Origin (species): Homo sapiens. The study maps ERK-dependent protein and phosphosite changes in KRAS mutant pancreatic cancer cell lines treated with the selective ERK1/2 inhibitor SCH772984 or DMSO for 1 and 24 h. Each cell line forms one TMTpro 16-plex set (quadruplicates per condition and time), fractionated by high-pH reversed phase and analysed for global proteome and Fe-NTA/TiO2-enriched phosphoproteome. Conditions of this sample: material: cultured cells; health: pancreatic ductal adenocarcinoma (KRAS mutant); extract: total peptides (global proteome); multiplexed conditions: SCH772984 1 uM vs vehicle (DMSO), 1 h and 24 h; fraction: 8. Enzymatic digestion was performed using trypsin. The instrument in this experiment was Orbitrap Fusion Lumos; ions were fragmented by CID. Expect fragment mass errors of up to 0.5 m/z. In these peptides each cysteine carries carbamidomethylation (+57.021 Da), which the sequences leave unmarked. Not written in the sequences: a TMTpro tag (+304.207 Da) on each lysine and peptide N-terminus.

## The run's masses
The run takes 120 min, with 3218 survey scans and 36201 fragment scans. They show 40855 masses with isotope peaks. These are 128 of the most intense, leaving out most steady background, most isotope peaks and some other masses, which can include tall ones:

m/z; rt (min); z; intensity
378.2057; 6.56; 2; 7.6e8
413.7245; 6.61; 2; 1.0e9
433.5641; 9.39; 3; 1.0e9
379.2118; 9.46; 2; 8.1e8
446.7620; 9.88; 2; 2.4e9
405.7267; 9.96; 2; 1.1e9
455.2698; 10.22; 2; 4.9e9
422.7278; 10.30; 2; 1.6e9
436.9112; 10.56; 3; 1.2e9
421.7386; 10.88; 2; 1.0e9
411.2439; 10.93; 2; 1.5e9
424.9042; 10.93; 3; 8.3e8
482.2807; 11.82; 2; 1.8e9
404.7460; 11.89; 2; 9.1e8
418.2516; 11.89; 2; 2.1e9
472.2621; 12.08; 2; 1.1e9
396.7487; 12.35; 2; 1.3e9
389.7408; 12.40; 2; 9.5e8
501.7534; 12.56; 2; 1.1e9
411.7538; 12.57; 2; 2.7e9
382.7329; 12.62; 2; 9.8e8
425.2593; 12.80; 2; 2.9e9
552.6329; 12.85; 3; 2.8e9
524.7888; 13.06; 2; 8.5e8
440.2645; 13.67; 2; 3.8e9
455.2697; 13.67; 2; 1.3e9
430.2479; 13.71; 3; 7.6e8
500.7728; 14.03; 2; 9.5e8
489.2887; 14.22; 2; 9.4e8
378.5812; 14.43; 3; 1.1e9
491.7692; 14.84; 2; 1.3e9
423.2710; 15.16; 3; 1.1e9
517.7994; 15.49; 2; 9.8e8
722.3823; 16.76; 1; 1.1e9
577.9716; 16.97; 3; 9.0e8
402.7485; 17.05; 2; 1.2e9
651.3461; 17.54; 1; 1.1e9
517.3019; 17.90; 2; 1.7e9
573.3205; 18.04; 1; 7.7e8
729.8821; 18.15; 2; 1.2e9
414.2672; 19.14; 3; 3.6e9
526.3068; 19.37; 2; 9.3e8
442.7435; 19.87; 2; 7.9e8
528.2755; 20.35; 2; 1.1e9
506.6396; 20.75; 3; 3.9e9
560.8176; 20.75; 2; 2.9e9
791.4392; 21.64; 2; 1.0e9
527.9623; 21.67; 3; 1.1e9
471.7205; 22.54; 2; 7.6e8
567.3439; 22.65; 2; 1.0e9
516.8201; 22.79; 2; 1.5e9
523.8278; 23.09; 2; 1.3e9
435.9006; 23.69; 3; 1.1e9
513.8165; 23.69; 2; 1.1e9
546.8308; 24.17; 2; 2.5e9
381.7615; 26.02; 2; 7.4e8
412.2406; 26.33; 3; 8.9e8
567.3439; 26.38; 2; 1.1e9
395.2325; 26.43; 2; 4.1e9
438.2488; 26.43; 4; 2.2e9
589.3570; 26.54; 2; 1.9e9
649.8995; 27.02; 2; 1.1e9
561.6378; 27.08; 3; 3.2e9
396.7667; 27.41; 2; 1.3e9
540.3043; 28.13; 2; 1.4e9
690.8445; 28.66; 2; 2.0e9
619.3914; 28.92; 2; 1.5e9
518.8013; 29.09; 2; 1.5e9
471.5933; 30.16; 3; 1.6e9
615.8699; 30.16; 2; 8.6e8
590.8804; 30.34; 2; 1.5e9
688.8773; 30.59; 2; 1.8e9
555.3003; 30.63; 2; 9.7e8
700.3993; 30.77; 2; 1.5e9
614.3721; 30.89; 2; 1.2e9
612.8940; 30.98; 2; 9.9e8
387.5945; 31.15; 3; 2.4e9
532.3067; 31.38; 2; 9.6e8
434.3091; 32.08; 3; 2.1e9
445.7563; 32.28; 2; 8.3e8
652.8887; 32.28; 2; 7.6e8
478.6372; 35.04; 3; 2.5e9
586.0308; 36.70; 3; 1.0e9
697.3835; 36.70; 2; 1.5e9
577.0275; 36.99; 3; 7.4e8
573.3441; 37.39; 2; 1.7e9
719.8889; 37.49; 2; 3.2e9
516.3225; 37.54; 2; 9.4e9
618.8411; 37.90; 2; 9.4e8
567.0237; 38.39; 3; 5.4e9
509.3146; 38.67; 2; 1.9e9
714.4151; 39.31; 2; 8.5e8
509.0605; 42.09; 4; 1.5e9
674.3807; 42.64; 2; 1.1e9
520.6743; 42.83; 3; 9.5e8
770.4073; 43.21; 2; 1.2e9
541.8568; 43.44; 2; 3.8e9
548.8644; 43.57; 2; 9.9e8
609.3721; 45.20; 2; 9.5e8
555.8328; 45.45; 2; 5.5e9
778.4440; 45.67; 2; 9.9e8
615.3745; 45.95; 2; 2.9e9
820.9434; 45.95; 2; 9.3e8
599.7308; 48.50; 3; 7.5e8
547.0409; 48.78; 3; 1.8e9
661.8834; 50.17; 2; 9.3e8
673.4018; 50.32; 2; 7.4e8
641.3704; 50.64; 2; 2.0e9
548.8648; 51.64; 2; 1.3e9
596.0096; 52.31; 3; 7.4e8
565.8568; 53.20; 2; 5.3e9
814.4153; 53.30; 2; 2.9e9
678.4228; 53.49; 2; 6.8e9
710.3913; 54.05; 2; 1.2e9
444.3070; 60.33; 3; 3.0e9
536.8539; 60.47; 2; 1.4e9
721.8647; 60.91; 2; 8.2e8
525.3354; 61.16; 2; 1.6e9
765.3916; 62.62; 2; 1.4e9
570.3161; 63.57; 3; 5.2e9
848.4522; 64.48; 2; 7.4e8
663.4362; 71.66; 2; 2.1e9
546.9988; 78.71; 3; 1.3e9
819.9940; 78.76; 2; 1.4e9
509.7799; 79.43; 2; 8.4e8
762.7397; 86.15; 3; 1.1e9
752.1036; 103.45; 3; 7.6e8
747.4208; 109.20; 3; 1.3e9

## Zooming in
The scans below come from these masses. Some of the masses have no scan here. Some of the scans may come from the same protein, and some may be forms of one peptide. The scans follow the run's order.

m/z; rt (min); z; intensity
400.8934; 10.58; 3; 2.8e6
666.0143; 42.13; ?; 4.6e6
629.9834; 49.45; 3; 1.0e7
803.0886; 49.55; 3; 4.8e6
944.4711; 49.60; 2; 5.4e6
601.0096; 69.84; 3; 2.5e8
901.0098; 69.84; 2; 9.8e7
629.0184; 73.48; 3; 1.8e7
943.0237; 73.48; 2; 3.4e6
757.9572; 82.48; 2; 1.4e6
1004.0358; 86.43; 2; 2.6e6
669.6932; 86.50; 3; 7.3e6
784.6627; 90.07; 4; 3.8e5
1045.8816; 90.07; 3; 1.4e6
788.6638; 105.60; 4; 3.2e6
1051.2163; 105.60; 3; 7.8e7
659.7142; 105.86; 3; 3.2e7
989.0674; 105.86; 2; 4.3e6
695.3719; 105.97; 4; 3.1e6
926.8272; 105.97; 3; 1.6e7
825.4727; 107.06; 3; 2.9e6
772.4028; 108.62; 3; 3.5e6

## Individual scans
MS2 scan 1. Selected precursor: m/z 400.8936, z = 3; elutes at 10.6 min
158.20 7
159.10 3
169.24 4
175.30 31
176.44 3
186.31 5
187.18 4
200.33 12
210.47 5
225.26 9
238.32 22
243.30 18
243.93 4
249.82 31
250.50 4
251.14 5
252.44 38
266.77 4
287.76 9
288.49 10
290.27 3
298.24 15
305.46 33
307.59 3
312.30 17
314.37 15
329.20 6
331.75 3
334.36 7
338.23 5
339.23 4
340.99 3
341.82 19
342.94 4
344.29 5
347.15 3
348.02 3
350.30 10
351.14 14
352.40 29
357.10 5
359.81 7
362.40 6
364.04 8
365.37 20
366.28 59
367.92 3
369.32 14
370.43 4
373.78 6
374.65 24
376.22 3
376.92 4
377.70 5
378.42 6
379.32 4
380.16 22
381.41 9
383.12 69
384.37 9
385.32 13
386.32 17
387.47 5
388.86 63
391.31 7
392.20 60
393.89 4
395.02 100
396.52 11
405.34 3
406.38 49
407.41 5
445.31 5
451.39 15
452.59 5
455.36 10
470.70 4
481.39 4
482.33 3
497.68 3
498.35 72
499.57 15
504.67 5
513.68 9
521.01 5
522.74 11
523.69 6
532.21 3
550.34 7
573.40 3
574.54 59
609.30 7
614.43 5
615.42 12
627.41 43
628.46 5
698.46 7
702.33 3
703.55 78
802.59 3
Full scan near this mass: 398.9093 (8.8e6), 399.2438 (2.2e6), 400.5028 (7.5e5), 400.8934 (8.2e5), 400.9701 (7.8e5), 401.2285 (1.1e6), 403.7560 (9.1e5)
Peak identities: 175.30 y1+ +R, 312.30 y2+ +H, 200.33 y3++ +S, 498.35 y4+ +V, 249.82 y4++, 627.41 y5+ +E, 314.37 y5++, 698.46 y6+ +A, 406.38 b1+ +T, 574.54 b3+ +PA, 703.55 b4+ +E, 352.40 b4++, 802.59 b5+ +V, 378.42 a1+, 395.02 precursor-H2O+++, 407.41 b1+ isotope, 628.46 y5+ isotope
Candidate: TPAEVSHR, probability 99%
Protein: GON-4-like protein (GON4L, Q3T8J9)

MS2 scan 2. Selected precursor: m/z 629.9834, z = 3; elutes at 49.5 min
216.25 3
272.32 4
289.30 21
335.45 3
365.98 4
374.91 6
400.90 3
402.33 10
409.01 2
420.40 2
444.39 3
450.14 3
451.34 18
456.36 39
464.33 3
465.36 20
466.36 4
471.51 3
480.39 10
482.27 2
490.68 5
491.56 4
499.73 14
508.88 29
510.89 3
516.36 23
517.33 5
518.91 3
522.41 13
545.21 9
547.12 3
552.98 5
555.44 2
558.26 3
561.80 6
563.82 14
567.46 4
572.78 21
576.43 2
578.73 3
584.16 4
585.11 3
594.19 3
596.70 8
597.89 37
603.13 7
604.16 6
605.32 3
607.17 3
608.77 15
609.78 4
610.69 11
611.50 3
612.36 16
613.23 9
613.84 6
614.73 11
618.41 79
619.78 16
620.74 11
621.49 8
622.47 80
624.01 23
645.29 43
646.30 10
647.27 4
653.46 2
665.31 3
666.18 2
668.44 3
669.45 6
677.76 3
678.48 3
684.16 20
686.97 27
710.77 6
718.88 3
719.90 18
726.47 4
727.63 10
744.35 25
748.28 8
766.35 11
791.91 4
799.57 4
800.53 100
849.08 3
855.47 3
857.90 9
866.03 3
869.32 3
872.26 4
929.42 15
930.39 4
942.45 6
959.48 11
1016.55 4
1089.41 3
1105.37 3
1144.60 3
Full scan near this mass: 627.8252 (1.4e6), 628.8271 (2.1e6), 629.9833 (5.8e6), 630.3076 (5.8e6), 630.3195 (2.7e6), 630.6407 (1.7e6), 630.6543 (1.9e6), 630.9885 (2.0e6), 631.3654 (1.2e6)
Peak identities: 402.33 y3+ +LNR, 516.36 y4+ +N, 645.29 y5+ +E, 744.35 y6+ +V, 959.48 y8+ +SQ, 480.39 y8++, 561.80 y9++ +Y, 612.36 y10++ +T, 665.31 b4+, 766.35 b5+ +T, 929.42 b6+ +Y, 465.36 b6++, 1016.55 b7+ +S, 508.88 b7++, 1144.60 b8+ +Q, 572.78 b8++, 622.47 b9++ +V, 686.97 b10++ +E, 800.53 b12++ +NL, 857.90 b13++ +N, 499.73 b7-H2O++, 563.82 b8-H2O++, 624.01 precursor-H2O+++, 517.33 y4+ isotope, 646.30 y5+ isotope, 930.39 b6+ isotope
Candidate: DASSTYSQVENLNR, probability 99%
Protein: Leucine-rich repeat and WD repeat-containing protein 1 (LRWD1, Q9UFC0)

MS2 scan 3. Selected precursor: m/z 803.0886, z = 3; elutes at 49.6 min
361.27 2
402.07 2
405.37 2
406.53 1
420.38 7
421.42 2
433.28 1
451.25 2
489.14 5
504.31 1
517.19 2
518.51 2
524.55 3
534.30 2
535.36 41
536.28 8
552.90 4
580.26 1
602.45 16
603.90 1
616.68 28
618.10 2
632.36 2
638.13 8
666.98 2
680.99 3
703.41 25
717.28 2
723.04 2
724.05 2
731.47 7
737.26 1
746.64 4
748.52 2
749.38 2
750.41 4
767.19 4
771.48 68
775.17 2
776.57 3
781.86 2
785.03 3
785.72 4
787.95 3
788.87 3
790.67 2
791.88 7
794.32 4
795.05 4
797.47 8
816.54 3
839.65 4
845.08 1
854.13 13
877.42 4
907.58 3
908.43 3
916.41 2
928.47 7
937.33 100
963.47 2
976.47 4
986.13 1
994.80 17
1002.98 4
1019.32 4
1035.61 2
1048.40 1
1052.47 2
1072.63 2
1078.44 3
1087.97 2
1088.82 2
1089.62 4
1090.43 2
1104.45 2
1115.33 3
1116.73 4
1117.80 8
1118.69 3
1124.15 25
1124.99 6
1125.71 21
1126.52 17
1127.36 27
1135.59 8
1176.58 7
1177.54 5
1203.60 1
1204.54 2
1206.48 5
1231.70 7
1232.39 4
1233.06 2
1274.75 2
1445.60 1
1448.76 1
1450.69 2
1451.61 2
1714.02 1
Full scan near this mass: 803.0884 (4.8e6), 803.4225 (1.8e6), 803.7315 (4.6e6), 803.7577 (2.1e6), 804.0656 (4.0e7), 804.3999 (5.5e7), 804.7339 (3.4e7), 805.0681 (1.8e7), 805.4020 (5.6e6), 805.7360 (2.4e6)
Peak identities: 907.58 y5+, 1231.70 y8+ +PVQ, 616.68 y8++, 680.99 y9++ +E, 746.64 y10++ +M, 937.33 y14++, 994.80 y15++ +D, 420.38 b1+ +D, 535.36 b2+ +D, 731.47 b4+ +PV, 1176.58 b8+, 1116.73 y7-H2O+, 703.41 a4+, 797.47 precursor-H2O+++, 421.42 b1+ isotope, 536.28 b2+ isotope, 1177.54 b8+ isotope
Candidate: DDPVANMEPVQGENKR, probability 99%
Protein: Dynein axonemal assembly factor 10 (DNAAF10, Q96MX6)

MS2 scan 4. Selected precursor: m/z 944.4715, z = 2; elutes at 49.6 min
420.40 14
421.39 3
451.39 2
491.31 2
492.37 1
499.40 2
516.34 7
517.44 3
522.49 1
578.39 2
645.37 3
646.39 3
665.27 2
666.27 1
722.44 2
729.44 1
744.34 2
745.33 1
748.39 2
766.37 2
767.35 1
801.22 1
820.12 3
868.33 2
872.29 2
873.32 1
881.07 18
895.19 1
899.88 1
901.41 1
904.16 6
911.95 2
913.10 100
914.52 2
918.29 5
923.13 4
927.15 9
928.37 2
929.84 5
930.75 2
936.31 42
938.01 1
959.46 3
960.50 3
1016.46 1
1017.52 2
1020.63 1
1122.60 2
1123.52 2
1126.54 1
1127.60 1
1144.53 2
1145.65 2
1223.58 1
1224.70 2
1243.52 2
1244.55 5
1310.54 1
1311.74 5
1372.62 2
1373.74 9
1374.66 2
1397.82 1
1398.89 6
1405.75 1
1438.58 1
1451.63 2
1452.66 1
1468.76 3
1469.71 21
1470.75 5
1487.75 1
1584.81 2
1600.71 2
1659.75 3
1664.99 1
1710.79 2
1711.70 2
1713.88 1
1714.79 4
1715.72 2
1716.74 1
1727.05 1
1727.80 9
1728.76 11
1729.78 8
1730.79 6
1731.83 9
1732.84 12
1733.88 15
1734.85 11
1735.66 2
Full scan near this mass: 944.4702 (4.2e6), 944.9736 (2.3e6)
Same neutral mass as scan 2, at another charge and at about the same time. The peaks in common include that scan's y4+, y5+ and y8+.
Peak identities: 516.34 y4+, 645.37 y5+ +E, 959.46 y8+ +SQV, 420.40 b1+ +D, 491.31 b2+ +A, 578.39 b3+ +S, 1372.62 b10+, 1469.71 b11-NH3+, 421.39 b1+ isotope, 517.44 y4+ isotope, 1470.75 b11-NH3+ isotope
Candidate: DASSTYSQVENLNR, probability 99%
Protein: Leucine-rich repeat and WD repeat-containing protein 1 (LRWD1, Q9UFC0)

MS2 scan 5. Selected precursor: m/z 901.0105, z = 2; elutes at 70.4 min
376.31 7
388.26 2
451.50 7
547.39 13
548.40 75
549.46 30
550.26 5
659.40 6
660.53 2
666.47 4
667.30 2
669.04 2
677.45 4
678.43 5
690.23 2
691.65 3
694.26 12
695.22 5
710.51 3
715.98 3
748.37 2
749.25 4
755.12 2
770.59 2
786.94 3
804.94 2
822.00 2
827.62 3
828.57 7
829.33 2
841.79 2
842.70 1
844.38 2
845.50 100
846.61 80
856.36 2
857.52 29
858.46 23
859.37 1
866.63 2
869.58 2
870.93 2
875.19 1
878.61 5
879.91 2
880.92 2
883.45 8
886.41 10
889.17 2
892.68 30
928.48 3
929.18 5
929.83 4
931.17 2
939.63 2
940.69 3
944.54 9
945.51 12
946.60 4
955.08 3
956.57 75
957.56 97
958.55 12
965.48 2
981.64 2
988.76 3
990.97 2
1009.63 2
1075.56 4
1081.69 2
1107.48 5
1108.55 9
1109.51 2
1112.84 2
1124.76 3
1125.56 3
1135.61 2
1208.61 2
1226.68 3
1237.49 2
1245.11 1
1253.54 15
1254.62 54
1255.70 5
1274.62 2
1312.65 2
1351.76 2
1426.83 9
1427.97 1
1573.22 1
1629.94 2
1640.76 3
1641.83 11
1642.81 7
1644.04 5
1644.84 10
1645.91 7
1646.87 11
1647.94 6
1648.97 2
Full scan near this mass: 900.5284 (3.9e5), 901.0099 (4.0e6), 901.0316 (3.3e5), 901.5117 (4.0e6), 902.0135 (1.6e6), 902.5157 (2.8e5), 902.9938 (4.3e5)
Peak identities: 548.40 y2+ +PK, 748.37 y4+ +AE, 845.50 y5+ +P, 944.54 y6+ +V, 1254.62 y8+ +FY, 376.31 b1+ +A, 547.39 b3+ +GN, 694.26 b4+ +F, 857.52 b5+ +Y, 956.57 b6+ +V, 1124.76 b8+ +PA, 1253.54 b9+ +E, 659.40 y3-H2O+, 828.57 y5-NH3+, 666.47 a4+, 549.46 y2+ isotope, 660.53 y3-H2O+ isotope, 695.22 b4+ isotope, 1255.70 y8+ isotope
Candidate: AGNFYVPAEPK, probability 99%
Protein: Large ribosomal subunit protein uL30 (RPL7, P18124)

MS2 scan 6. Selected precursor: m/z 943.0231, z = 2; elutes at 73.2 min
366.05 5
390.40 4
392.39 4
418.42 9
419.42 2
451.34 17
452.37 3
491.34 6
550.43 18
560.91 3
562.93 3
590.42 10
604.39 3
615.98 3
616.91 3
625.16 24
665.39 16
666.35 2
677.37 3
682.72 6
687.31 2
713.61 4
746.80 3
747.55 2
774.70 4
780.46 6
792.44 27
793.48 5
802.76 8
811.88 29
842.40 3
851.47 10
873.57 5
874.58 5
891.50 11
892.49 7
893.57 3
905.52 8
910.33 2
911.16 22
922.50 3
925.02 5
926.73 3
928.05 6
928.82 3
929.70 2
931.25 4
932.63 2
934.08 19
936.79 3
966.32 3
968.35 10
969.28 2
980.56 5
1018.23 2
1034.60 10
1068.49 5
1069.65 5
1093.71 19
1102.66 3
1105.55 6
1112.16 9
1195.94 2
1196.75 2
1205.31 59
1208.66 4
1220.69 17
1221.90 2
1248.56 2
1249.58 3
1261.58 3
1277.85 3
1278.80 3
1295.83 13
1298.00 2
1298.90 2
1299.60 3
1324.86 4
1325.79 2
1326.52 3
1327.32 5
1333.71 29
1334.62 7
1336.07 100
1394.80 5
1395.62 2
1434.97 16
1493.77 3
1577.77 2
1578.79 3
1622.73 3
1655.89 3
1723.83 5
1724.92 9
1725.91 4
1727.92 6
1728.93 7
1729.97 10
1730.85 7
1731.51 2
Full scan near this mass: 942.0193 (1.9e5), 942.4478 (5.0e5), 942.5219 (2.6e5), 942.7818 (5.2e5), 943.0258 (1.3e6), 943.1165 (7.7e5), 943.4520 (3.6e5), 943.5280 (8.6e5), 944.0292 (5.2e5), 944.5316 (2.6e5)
Peak identities: 451.34 y1+ +K, 550.43 y2+ +V, 665.39 y3+ +D, 780.46 y4+ +D, 851.47 y5+ +A, 980.56 y6+ +E, 1093.71 y7+ +L, 1208.66 y8+ +D, 1295.83 y9+ +S, 1394.80 y10+ +V, 1493.77 y11+ +V, 392.39 b1+ +S, 491.34 b2+ +V, 590.42 b3+ +V, 677.37 b4+ +S, 792.44 b5+ +D, 905.52 b6+ +L, 1034.60 b7+ +E, 1105.55 b8+ +A, 1220.69 b9+ +D, 934.08 precursor-H2O++, 452.37 y1+ isotope, 666.35 y3+ isotope, 793.48 b5+ isotope, 1395.62 y10+ isotope
Candidate: SVVSDLEADDVK, probability 99%
Protein: DNA topoisomerase 2-alpha (TOP2A, P11388)

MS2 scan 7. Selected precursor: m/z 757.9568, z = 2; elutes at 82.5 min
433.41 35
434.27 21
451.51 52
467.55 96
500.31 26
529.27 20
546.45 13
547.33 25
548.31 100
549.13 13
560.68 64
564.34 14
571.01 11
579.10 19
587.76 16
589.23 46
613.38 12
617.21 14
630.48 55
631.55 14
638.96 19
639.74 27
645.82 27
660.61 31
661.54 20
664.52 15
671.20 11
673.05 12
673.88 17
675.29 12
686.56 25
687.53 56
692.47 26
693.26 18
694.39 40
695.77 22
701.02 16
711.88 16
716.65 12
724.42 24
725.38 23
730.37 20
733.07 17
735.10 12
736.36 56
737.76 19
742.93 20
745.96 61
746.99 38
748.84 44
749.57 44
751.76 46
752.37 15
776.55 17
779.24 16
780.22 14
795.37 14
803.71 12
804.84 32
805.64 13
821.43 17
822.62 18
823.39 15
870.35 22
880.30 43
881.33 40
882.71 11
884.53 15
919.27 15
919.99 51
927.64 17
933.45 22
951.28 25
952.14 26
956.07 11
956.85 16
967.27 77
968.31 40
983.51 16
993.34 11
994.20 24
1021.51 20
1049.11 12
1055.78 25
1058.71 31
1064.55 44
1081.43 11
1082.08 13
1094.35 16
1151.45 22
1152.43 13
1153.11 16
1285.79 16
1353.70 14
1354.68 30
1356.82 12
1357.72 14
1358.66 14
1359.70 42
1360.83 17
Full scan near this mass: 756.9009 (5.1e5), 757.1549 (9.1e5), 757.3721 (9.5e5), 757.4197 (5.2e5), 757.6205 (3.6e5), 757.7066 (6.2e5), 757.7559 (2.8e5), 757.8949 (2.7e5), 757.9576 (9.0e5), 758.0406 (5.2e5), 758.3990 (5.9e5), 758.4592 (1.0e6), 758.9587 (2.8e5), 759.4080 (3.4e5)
Peak identities: 451.51 y1+ +K, 564.34 y2+ +L, 692.47 y3+ +Q, 821.43 y4+ +E, 547.33 b2+ +EL, 694.39 b3+ +F, 1064.55 b6+ +EQL, 433.41 y1-H2O+, 546.45 y2-H2O+, 529.27 b2-H2O+, 933.45 b5-H2O+, 748.84 precursor-H2O++
Candidate: ELFEQLK, probability 99%
Protein: GON-4-like protein (GON4L, Q3T8J9) (or a close relative)

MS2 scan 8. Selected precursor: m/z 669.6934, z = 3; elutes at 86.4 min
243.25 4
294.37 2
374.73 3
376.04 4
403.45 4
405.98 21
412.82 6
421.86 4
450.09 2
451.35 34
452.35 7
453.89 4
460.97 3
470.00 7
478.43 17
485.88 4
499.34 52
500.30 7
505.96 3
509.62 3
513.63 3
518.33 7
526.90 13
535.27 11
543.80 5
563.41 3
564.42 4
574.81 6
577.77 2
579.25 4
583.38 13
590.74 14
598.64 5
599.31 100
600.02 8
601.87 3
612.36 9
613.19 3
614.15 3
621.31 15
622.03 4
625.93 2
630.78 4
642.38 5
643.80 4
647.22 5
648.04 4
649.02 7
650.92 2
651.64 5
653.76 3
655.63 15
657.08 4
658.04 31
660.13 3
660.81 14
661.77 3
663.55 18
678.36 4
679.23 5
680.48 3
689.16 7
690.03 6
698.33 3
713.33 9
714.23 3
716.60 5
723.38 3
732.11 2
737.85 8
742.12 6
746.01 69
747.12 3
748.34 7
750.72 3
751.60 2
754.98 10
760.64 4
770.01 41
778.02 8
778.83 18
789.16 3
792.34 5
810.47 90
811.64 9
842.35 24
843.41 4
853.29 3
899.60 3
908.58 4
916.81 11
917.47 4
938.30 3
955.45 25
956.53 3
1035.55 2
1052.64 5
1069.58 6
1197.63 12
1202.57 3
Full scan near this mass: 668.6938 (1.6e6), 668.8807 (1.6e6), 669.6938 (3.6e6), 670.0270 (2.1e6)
Peak identities: 499.34 y4+, 612.36 y5+ +L, 810.47 y7+ +PT, 405.98 y7++, 1052.64 y9+ +NQ, 526.90 y9++, 583.38 y10++ +L, 778.83 y13++ +CTE, 842.35 b4+, 955.45 b5+ +L, 478.43 b5++, 1069.58 b6+ +N, 535.27 b6++, 1197.63 b7+ +Q, 599.31 b7++, 754.98 b10++ +PTL, 916.81 b13++ +PNI, 746.01 b10-H2O++, 590.74 b7-H2O++ or b7-NH3++, 713.33 b3+ or y6+, 500.30 y4+ isotope, 613.19 y5+ isotope, 811.64 y7+ isotope, 843.41 b4+ isotope, 956.53 b5+ isotope
Candidate: FCTELNQPTLPNIR, probability 99%
Protein: Endonuclease/exonuclease/phosphatase family domain-containing protein 1 (EEPD1, Q7L9B9)

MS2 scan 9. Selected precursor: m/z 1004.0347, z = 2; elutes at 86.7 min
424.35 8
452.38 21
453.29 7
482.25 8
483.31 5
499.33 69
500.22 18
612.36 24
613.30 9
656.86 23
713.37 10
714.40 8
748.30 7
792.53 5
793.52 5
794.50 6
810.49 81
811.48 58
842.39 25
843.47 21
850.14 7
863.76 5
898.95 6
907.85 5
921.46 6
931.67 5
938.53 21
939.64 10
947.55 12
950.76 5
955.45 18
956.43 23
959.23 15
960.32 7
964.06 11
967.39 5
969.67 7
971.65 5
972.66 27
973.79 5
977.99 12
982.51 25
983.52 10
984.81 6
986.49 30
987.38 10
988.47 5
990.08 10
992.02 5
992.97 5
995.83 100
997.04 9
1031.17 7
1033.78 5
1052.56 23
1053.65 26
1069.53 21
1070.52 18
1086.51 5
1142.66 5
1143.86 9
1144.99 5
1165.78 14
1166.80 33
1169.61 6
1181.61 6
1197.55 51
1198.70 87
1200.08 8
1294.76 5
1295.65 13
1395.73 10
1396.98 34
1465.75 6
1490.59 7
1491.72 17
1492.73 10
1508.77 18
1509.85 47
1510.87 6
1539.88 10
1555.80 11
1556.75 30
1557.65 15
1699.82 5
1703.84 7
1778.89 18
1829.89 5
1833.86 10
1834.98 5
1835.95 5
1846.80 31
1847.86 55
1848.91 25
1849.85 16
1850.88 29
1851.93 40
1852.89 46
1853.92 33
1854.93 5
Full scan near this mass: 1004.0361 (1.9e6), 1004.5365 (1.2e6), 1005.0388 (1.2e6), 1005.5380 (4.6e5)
Same neutral mass as scan 8, at another charge and at about the same time. Recurring here: that scan's b4+, b5+, b6+, b7+, y4+, y7+ and y9+.
Peak identities: 499.33 y4+, 810.49 y7+ +PTL, 938.53 y8+ +Q, 1052.56 y9+ +N, 1165.78 y10+ +L, 1395.73 y12+ +TE, 1555.80 y13+ +C, 452.38 b1+ +F, 842.39 b4+ +CTE, 955.45 b5+ +L, 1069.53 b6+ +N, 1197.55 b7+ +Q, 1508.77 b10+ +PTL, 482.25 y4-NH3+, 792.53 y7-H2O+, 921.46 y8-NH3+, 1491.72 b10-NH3+, 424.35 a1+, 1169.61 a7+, 612.36 y5+ or b2+, 713.37 b3+ or y6+, 995.83 precursor-NH3++, 453.29 b1+ isotope, 500.22 y4+ isotope, 939.64 y8+ isotope, 1492.73 b10-NH3+ isotope
Candidate: FCTELNQPTLPNIR, probability 99%
Protein: Endonuclease/exonuclease/phosphatase family domain-containing protein 1 (EEPD1, Q7L9B9)

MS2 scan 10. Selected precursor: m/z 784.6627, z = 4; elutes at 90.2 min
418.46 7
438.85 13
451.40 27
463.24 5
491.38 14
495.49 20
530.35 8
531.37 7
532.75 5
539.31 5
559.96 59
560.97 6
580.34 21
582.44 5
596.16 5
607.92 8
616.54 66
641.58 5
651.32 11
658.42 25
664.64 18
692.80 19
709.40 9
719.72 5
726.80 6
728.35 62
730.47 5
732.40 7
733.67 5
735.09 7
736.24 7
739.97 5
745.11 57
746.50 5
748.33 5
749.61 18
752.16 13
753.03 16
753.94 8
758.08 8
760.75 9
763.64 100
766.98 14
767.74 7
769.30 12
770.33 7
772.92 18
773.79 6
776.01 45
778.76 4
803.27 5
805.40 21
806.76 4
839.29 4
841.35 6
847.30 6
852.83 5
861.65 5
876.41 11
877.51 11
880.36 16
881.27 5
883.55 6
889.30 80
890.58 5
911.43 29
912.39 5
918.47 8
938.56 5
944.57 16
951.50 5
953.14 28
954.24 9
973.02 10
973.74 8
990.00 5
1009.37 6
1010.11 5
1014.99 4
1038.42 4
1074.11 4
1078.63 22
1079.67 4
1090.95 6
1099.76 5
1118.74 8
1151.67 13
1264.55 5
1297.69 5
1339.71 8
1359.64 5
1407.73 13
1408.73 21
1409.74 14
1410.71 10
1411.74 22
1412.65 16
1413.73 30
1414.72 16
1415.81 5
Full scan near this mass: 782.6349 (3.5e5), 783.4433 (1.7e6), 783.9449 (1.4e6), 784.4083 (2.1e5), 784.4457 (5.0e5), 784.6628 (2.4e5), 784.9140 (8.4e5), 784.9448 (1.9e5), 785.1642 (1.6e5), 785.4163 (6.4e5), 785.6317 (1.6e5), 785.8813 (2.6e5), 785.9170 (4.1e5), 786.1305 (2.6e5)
Peak identities: 451.40 y1+ +K, 580.34 y2+ +E, 709.40 y3+ +E, 938.56 y5+ +DN, 889.30 y13++, 953.14 y14++ +Q, 1074.11 y16++ +EI, 805.40 b5+, 876.41 b6+ +A, 1118.74 b8+ +LE, 559.96 b8++, 616.54 b9++ +I, 1359.64 b10+ +Q
Candidate: TQDGVALEIQPLNSQEGIDNEEK, probability 99%
Protein: Plasma membrane calcium-transporting ATPase 4 (ATP2B4, P23634)

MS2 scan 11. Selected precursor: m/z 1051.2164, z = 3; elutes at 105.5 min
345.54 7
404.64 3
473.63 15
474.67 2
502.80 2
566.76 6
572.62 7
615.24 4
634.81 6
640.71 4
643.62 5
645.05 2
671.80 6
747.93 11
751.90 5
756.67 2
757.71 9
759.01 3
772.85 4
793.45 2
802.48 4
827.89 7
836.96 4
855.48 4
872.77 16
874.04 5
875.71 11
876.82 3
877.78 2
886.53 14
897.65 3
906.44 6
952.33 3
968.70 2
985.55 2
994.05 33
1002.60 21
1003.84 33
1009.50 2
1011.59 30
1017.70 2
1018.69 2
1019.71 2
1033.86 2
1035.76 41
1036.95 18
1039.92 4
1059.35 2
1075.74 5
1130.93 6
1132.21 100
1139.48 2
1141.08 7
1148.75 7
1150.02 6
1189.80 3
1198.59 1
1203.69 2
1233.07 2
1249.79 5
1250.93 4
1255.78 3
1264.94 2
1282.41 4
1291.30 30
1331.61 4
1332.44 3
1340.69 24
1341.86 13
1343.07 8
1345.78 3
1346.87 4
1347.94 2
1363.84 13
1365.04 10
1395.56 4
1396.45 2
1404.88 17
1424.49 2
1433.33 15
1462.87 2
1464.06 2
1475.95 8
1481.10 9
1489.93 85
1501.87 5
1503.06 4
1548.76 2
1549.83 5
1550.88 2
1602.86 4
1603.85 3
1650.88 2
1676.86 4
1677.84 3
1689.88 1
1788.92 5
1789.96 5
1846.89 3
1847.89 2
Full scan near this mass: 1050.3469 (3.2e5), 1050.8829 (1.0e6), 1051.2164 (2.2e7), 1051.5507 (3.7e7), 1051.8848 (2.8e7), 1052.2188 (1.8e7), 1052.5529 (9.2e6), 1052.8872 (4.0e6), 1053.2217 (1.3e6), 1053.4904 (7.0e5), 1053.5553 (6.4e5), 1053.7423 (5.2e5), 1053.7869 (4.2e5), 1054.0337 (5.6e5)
Peak identities: 345.54 y3+ +GLR, 473.63 y4+ +Q, 572.62 y5+ +V, 643.62 y6+ +A, 757.71 y7+ +N, 872.77 y8+ +D, 1035.76 y9+ +Y, 1148.75 y10+ +I, 1249.79 y11+ +T, 1363.84 y12+ +N, 906.44 y16++, 1139.48 y20++, 404.64 b1+ +V, 634.81 b3+ +TE, 747.93 b4+ +L, 875.71 b5+ +Q, 1003.84 b6+ +Q, 952.33 b14++, 1141.08 b17++ +TIY, 1018.69 y9-NH3+, 474.67 y4+ isotope, 876.82 b5+ isotope, 1036.95 y9+ isotope, 1250.93 y11+ isotope
Candidate: VTELQQQPLCTSVNTIYDNAVQGLR, probability 99%
Protein: Leucine-rich repeat-containing protein 59 (LRRC59, Q96AG4)

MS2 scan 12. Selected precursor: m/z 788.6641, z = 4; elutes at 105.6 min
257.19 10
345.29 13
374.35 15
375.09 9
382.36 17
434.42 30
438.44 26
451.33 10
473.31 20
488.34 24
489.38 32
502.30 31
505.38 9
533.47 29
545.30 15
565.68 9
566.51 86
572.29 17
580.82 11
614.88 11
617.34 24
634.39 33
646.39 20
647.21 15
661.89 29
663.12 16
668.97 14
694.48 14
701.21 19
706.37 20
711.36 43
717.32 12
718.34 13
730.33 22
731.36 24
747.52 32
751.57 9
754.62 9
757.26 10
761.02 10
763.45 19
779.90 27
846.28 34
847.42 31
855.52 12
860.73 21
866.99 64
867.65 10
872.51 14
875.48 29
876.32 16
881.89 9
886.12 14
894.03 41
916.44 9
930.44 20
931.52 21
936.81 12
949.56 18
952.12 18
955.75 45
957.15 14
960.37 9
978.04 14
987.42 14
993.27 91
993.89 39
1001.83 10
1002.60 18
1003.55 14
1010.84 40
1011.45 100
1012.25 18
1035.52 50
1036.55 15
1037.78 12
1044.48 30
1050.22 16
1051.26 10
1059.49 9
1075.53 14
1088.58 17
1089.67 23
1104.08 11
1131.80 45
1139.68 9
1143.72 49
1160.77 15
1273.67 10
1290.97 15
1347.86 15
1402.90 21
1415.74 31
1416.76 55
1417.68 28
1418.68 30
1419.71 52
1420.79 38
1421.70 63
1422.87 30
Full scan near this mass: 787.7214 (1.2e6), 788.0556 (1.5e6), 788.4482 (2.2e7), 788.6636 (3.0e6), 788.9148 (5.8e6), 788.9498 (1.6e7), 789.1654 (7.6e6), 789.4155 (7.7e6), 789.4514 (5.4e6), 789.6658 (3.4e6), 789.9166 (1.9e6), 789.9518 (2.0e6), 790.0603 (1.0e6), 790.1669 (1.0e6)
The same neutral mass as scan 11, at another charge and at about the same time. Shared peaks include scan 11's b4+, b5+, b14++, y3+, y4+, y5+, y8+ and y9+.
Peak identities: 345.29 y3+ +GLR, 473.31 y4+ +Q, 572.29 y5+ +V, 872.51 y8+ +DNA, 1035.52 y9+ +Y, 1011.45 y18++, 1075.53 y19++ +Q, 505.38 b2+ +VT, 634.39 b3+ +E, 747.52 b4+ +L, 875.48 b5+ +Q, 952.12 b14++, 1290.97 b20++, 1131.80 b7+ or b17-H2O++, 876.32 b5+ isotope, 1036.55 y9+ isotope
Candidate: VTELQQQPLCTSVNTIYDNAVQGLR, probability 90%
Protein: Leucine-rich repeat-containing protein 59 (LRRC59, Q96AG4)

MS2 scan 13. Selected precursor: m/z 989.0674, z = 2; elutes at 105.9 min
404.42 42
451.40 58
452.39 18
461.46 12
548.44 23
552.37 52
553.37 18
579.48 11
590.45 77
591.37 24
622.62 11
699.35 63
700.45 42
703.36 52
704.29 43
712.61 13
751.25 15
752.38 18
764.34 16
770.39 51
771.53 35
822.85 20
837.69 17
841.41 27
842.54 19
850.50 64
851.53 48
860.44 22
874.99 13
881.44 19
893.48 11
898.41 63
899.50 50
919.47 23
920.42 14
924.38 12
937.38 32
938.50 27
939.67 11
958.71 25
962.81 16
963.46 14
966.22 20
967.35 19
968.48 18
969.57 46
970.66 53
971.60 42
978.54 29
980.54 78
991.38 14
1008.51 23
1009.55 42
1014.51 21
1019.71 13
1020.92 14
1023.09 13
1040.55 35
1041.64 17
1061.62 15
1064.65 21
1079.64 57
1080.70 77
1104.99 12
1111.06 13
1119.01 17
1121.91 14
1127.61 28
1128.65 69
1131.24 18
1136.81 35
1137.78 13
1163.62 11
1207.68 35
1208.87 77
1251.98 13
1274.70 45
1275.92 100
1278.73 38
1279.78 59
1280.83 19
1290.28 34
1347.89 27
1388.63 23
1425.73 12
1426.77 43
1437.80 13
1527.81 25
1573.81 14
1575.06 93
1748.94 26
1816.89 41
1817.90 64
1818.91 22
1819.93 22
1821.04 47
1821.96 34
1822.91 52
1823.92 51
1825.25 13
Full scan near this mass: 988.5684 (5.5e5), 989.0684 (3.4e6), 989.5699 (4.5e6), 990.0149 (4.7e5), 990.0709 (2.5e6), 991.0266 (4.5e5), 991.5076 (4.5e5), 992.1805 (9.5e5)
Peak identities: 451.40 y1+ +K, 552.37 y2+ +T, 699.35 y3+ +F, 770.39 y4+ +A, 841.41 y5+ +A, 898.41 y6+ +G, 969.57 y7+ +A, 1040.55 y8+ +A, 1127.61 y9+ +S, 1274.70 y10+ +F, 1573.81 y13+ +GEI, 404.42 b1+ +V, 461.46 b2+ +G, 590.45 b3+ +E, 703.36 b4+ +I, 850.50 b5+ +F, 937.38 b6+ +S, 1008.51 b7+ +A, 1079.64 b8+ +A, 1136.81 b9+ +G, 1207.68 b10+ +A, 1278.73 b11+ +A, 1425.73 b12+ +F, 752.38 y4-H2O+, 881.44 y6-NH3+, 919.47 b6-H2O+, 1061.62 b8-H2O+, 452.39 y1+ isotope, 553.37 y2+ isotope, 591.37 b3+ isotope, 842.54 y5+ isotope, 920.42 b6-H2O+ isotope, 1041.64 y8+ isotope, 1137.78 b9+ isotope
Candidate: VGEIFSAAGAAFTK, probability 99%
Protein: BPTF-associated chromatin complex component 1 (BACC1, Q8IXM2)

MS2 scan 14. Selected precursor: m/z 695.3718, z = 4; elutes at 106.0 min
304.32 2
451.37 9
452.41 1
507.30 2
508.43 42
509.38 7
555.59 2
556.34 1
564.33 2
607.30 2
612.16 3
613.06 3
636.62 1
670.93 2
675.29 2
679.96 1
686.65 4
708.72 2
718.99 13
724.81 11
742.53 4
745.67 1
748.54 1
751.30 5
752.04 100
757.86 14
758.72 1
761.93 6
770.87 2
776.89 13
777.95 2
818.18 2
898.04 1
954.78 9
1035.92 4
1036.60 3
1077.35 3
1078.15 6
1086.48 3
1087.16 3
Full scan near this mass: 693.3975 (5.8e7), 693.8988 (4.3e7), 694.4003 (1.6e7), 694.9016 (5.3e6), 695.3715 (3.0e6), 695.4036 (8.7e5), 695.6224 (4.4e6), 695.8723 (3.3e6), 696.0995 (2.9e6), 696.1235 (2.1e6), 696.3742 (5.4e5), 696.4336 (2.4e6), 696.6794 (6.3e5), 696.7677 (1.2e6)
Peak identities: 451.37 y1+ +K, 508.43 y2+ +G, 752.04 y16+++, 954.78 b13++, 1035.92 b14++ +Y, 1086.48 b15++ +T, 452.41 y1+ isotope, 509.38 y2+ isotope
Candidate: YGIICM(ox)EDLIHEIYTVGK, probability 98%
Protein: Large ribosomal subunit protein uL30 (RPL7, P18124)

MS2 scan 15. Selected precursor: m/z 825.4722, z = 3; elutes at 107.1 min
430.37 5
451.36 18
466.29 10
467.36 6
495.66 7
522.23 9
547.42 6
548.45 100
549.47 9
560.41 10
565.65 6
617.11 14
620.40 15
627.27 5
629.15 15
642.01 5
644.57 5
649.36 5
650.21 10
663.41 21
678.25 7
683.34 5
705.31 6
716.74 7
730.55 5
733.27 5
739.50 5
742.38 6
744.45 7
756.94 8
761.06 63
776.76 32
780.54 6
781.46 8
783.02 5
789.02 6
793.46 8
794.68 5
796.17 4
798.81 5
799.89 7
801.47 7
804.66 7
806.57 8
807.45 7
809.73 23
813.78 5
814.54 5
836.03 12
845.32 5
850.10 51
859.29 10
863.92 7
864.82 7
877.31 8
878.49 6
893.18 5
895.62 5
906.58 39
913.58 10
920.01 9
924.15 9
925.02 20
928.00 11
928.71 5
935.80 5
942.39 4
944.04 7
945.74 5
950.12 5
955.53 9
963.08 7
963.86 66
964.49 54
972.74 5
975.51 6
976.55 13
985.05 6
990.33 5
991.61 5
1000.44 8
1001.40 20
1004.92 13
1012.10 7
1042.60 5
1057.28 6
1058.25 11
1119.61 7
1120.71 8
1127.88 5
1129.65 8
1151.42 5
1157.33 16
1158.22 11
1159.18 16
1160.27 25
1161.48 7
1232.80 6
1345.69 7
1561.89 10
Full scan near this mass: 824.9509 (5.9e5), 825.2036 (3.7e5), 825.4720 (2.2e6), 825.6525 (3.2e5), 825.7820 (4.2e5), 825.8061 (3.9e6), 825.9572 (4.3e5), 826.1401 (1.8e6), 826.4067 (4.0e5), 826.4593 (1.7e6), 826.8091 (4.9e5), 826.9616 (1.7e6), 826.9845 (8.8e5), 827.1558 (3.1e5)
Peak identities: 451.36 y1+ +K, 548.45 y2+ +P, 663.41 y3+ +D, 776.76 y4+ +L, 913.58 y5+ +H, 1042.60 y6+ +E, 1129.65 y7+ +S, 928.00 y14++, 620.40 b3+ +SLD, 1119.61 b8+, 560.41 b8++, 1232.80 b9+ +L, 617.11 b9++, 1561.89 b12+ +LSE, 781.46 b12++, 850.10 b13++ +H, 906.58 b14++ +L, 963.86 b15++ +D, 895.62 y5-H2O+, 976.55 y15-H2O++, 549.47 y2+ isotope
Candidate: SLDLSGLELLSEHLDPK, probability 99%
Protein: Leucine-rich repeat and WD repeat-containing protein 1 (LRWD1, Q9UFC0)

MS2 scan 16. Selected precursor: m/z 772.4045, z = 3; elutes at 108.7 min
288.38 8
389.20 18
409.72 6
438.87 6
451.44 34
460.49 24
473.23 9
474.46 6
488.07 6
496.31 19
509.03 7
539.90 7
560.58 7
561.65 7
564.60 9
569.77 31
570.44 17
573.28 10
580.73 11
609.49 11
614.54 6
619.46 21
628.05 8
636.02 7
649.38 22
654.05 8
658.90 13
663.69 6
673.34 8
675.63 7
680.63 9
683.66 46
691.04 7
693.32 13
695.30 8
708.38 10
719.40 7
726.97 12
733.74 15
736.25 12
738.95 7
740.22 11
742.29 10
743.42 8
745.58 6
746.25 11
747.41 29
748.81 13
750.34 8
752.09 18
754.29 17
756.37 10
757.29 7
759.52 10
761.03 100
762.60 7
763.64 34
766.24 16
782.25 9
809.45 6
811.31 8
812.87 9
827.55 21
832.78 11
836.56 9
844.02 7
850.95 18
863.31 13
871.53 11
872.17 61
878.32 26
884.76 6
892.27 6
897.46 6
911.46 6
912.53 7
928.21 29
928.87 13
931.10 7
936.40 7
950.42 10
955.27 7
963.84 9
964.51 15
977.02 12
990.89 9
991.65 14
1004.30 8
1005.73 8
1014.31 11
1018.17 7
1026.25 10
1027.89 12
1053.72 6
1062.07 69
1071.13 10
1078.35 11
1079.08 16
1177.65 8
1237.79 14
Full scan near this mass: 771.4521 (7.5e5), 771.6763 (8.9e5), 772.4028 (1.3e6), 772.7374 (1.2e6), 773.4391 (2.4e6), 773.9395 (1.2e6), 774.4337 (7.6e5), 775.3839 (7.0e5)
Peak identities: 288.38 y2+ +IR, 389.20 y3+ +T, 460.49 y4+ +A, 573.28 y5+ +L, 964.51 y8+ +NNY, 539.90 y9++ +N, 1177.65 y10+ +V, 878.32 b4+, 991.65 b5+ +L, 569.77 b6++ +F, 1237.79 b7+ +V, 733.74 b9++ +NN, 872.17 b11++ +NY, 928.87 b12++ +L, 1071.13 b15++ +ATI, 1005.73 b14-H2O++, 1062.07 b15-H2O++
Candidate: EWEELFVNNNYLATIR, probability 90%
Protein: TBC1 domain family member 5 (TBC1D5, Q92609)

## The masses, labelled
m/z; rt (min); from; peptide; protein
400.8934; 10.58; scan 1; TPAEVSHR; GON4L
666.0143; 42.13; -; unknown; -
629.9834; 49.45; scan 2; DASSTYSQVENLNR; LRWD1
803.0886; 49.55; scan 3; DDPVANMEPVQGENKR; DNAAF10
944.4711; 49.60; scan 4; DASSTYSQVENLNR; LRWD1
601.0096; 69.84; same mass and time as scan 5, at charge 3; AGNFYVPAEPK; RPL7
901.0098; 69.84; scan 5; AGNFYVPAEPK; RPL7
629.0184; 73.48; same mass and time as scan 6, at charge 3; SVVSDLEADDVK; TOP2A
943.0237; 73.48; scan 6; SVVSDLEADDVK; TOP2A
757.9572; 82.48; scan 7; ELFEQLK; GON4L (or a close relative)
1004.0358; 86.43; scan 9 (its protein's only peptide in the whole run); FCTELNQPTLPNIR; EEPD1 (rests on one peptide)
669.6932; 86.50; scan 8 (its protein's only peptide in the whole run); FCTELNQPTLPNIR; EEPD1 (rests on one peptide)
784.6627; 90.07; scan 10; TQDGVALEIQPLNSQEGIDNEEK; ATP2B4
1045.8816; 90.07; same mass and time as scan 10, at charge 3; TQDGVALEIQPLNSQEGIDNEEK; ATP2B4
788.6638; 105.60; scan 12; VTELQQQPLCTSVNTIYDNAVQGLR; LRRC59
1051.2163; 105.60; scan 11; VTELQQQPLCTSVNTIYDNAVQGLR; LRRC59
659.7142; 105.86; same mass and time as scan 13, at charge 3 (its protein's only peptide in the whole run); VGEIFSAAGAAFTK; BACC1 (rests on one peptide)
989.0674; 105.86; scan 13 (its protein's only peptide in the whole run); VGEIFSAAGAAFTK; BACC1 (rests on one peptide)
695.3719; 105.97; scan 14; YGIICM(ox)EDLIHEIYTVGK; RPL7
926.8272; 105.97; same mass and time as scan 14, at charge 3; YGIICM(ox)EDLIHEIYTVGK; RPL7
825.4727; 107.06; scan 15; SLDLSGLELLSEHLDPK; LRWD1
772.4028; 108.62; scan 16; EWEELFVNNNYLATIR; TBC1D5

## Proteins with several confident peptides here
- Scans 1 and 7: 2 peptides of GON-4-like protein (GON4L, Q3T8J9). These scans cover residues 649-655 and 2189-2196 of its 2241 residues. 1 of the peptides could also come from a close relative.
- Scans 2, 4 and 15: 2 peptides of Leucine-rich repeat and WD repeat-containing protein 1 (LRWD1, Q9UFC0). These scans cover residues 25-41 and 126-139 of its 647 residues.
- Scans 5 and 14: 2 peptides of Large ribosomal subunit protein uL30 (RPL7, P18124). These scans cover residues 78-88 and 182-199 of its 248 residues.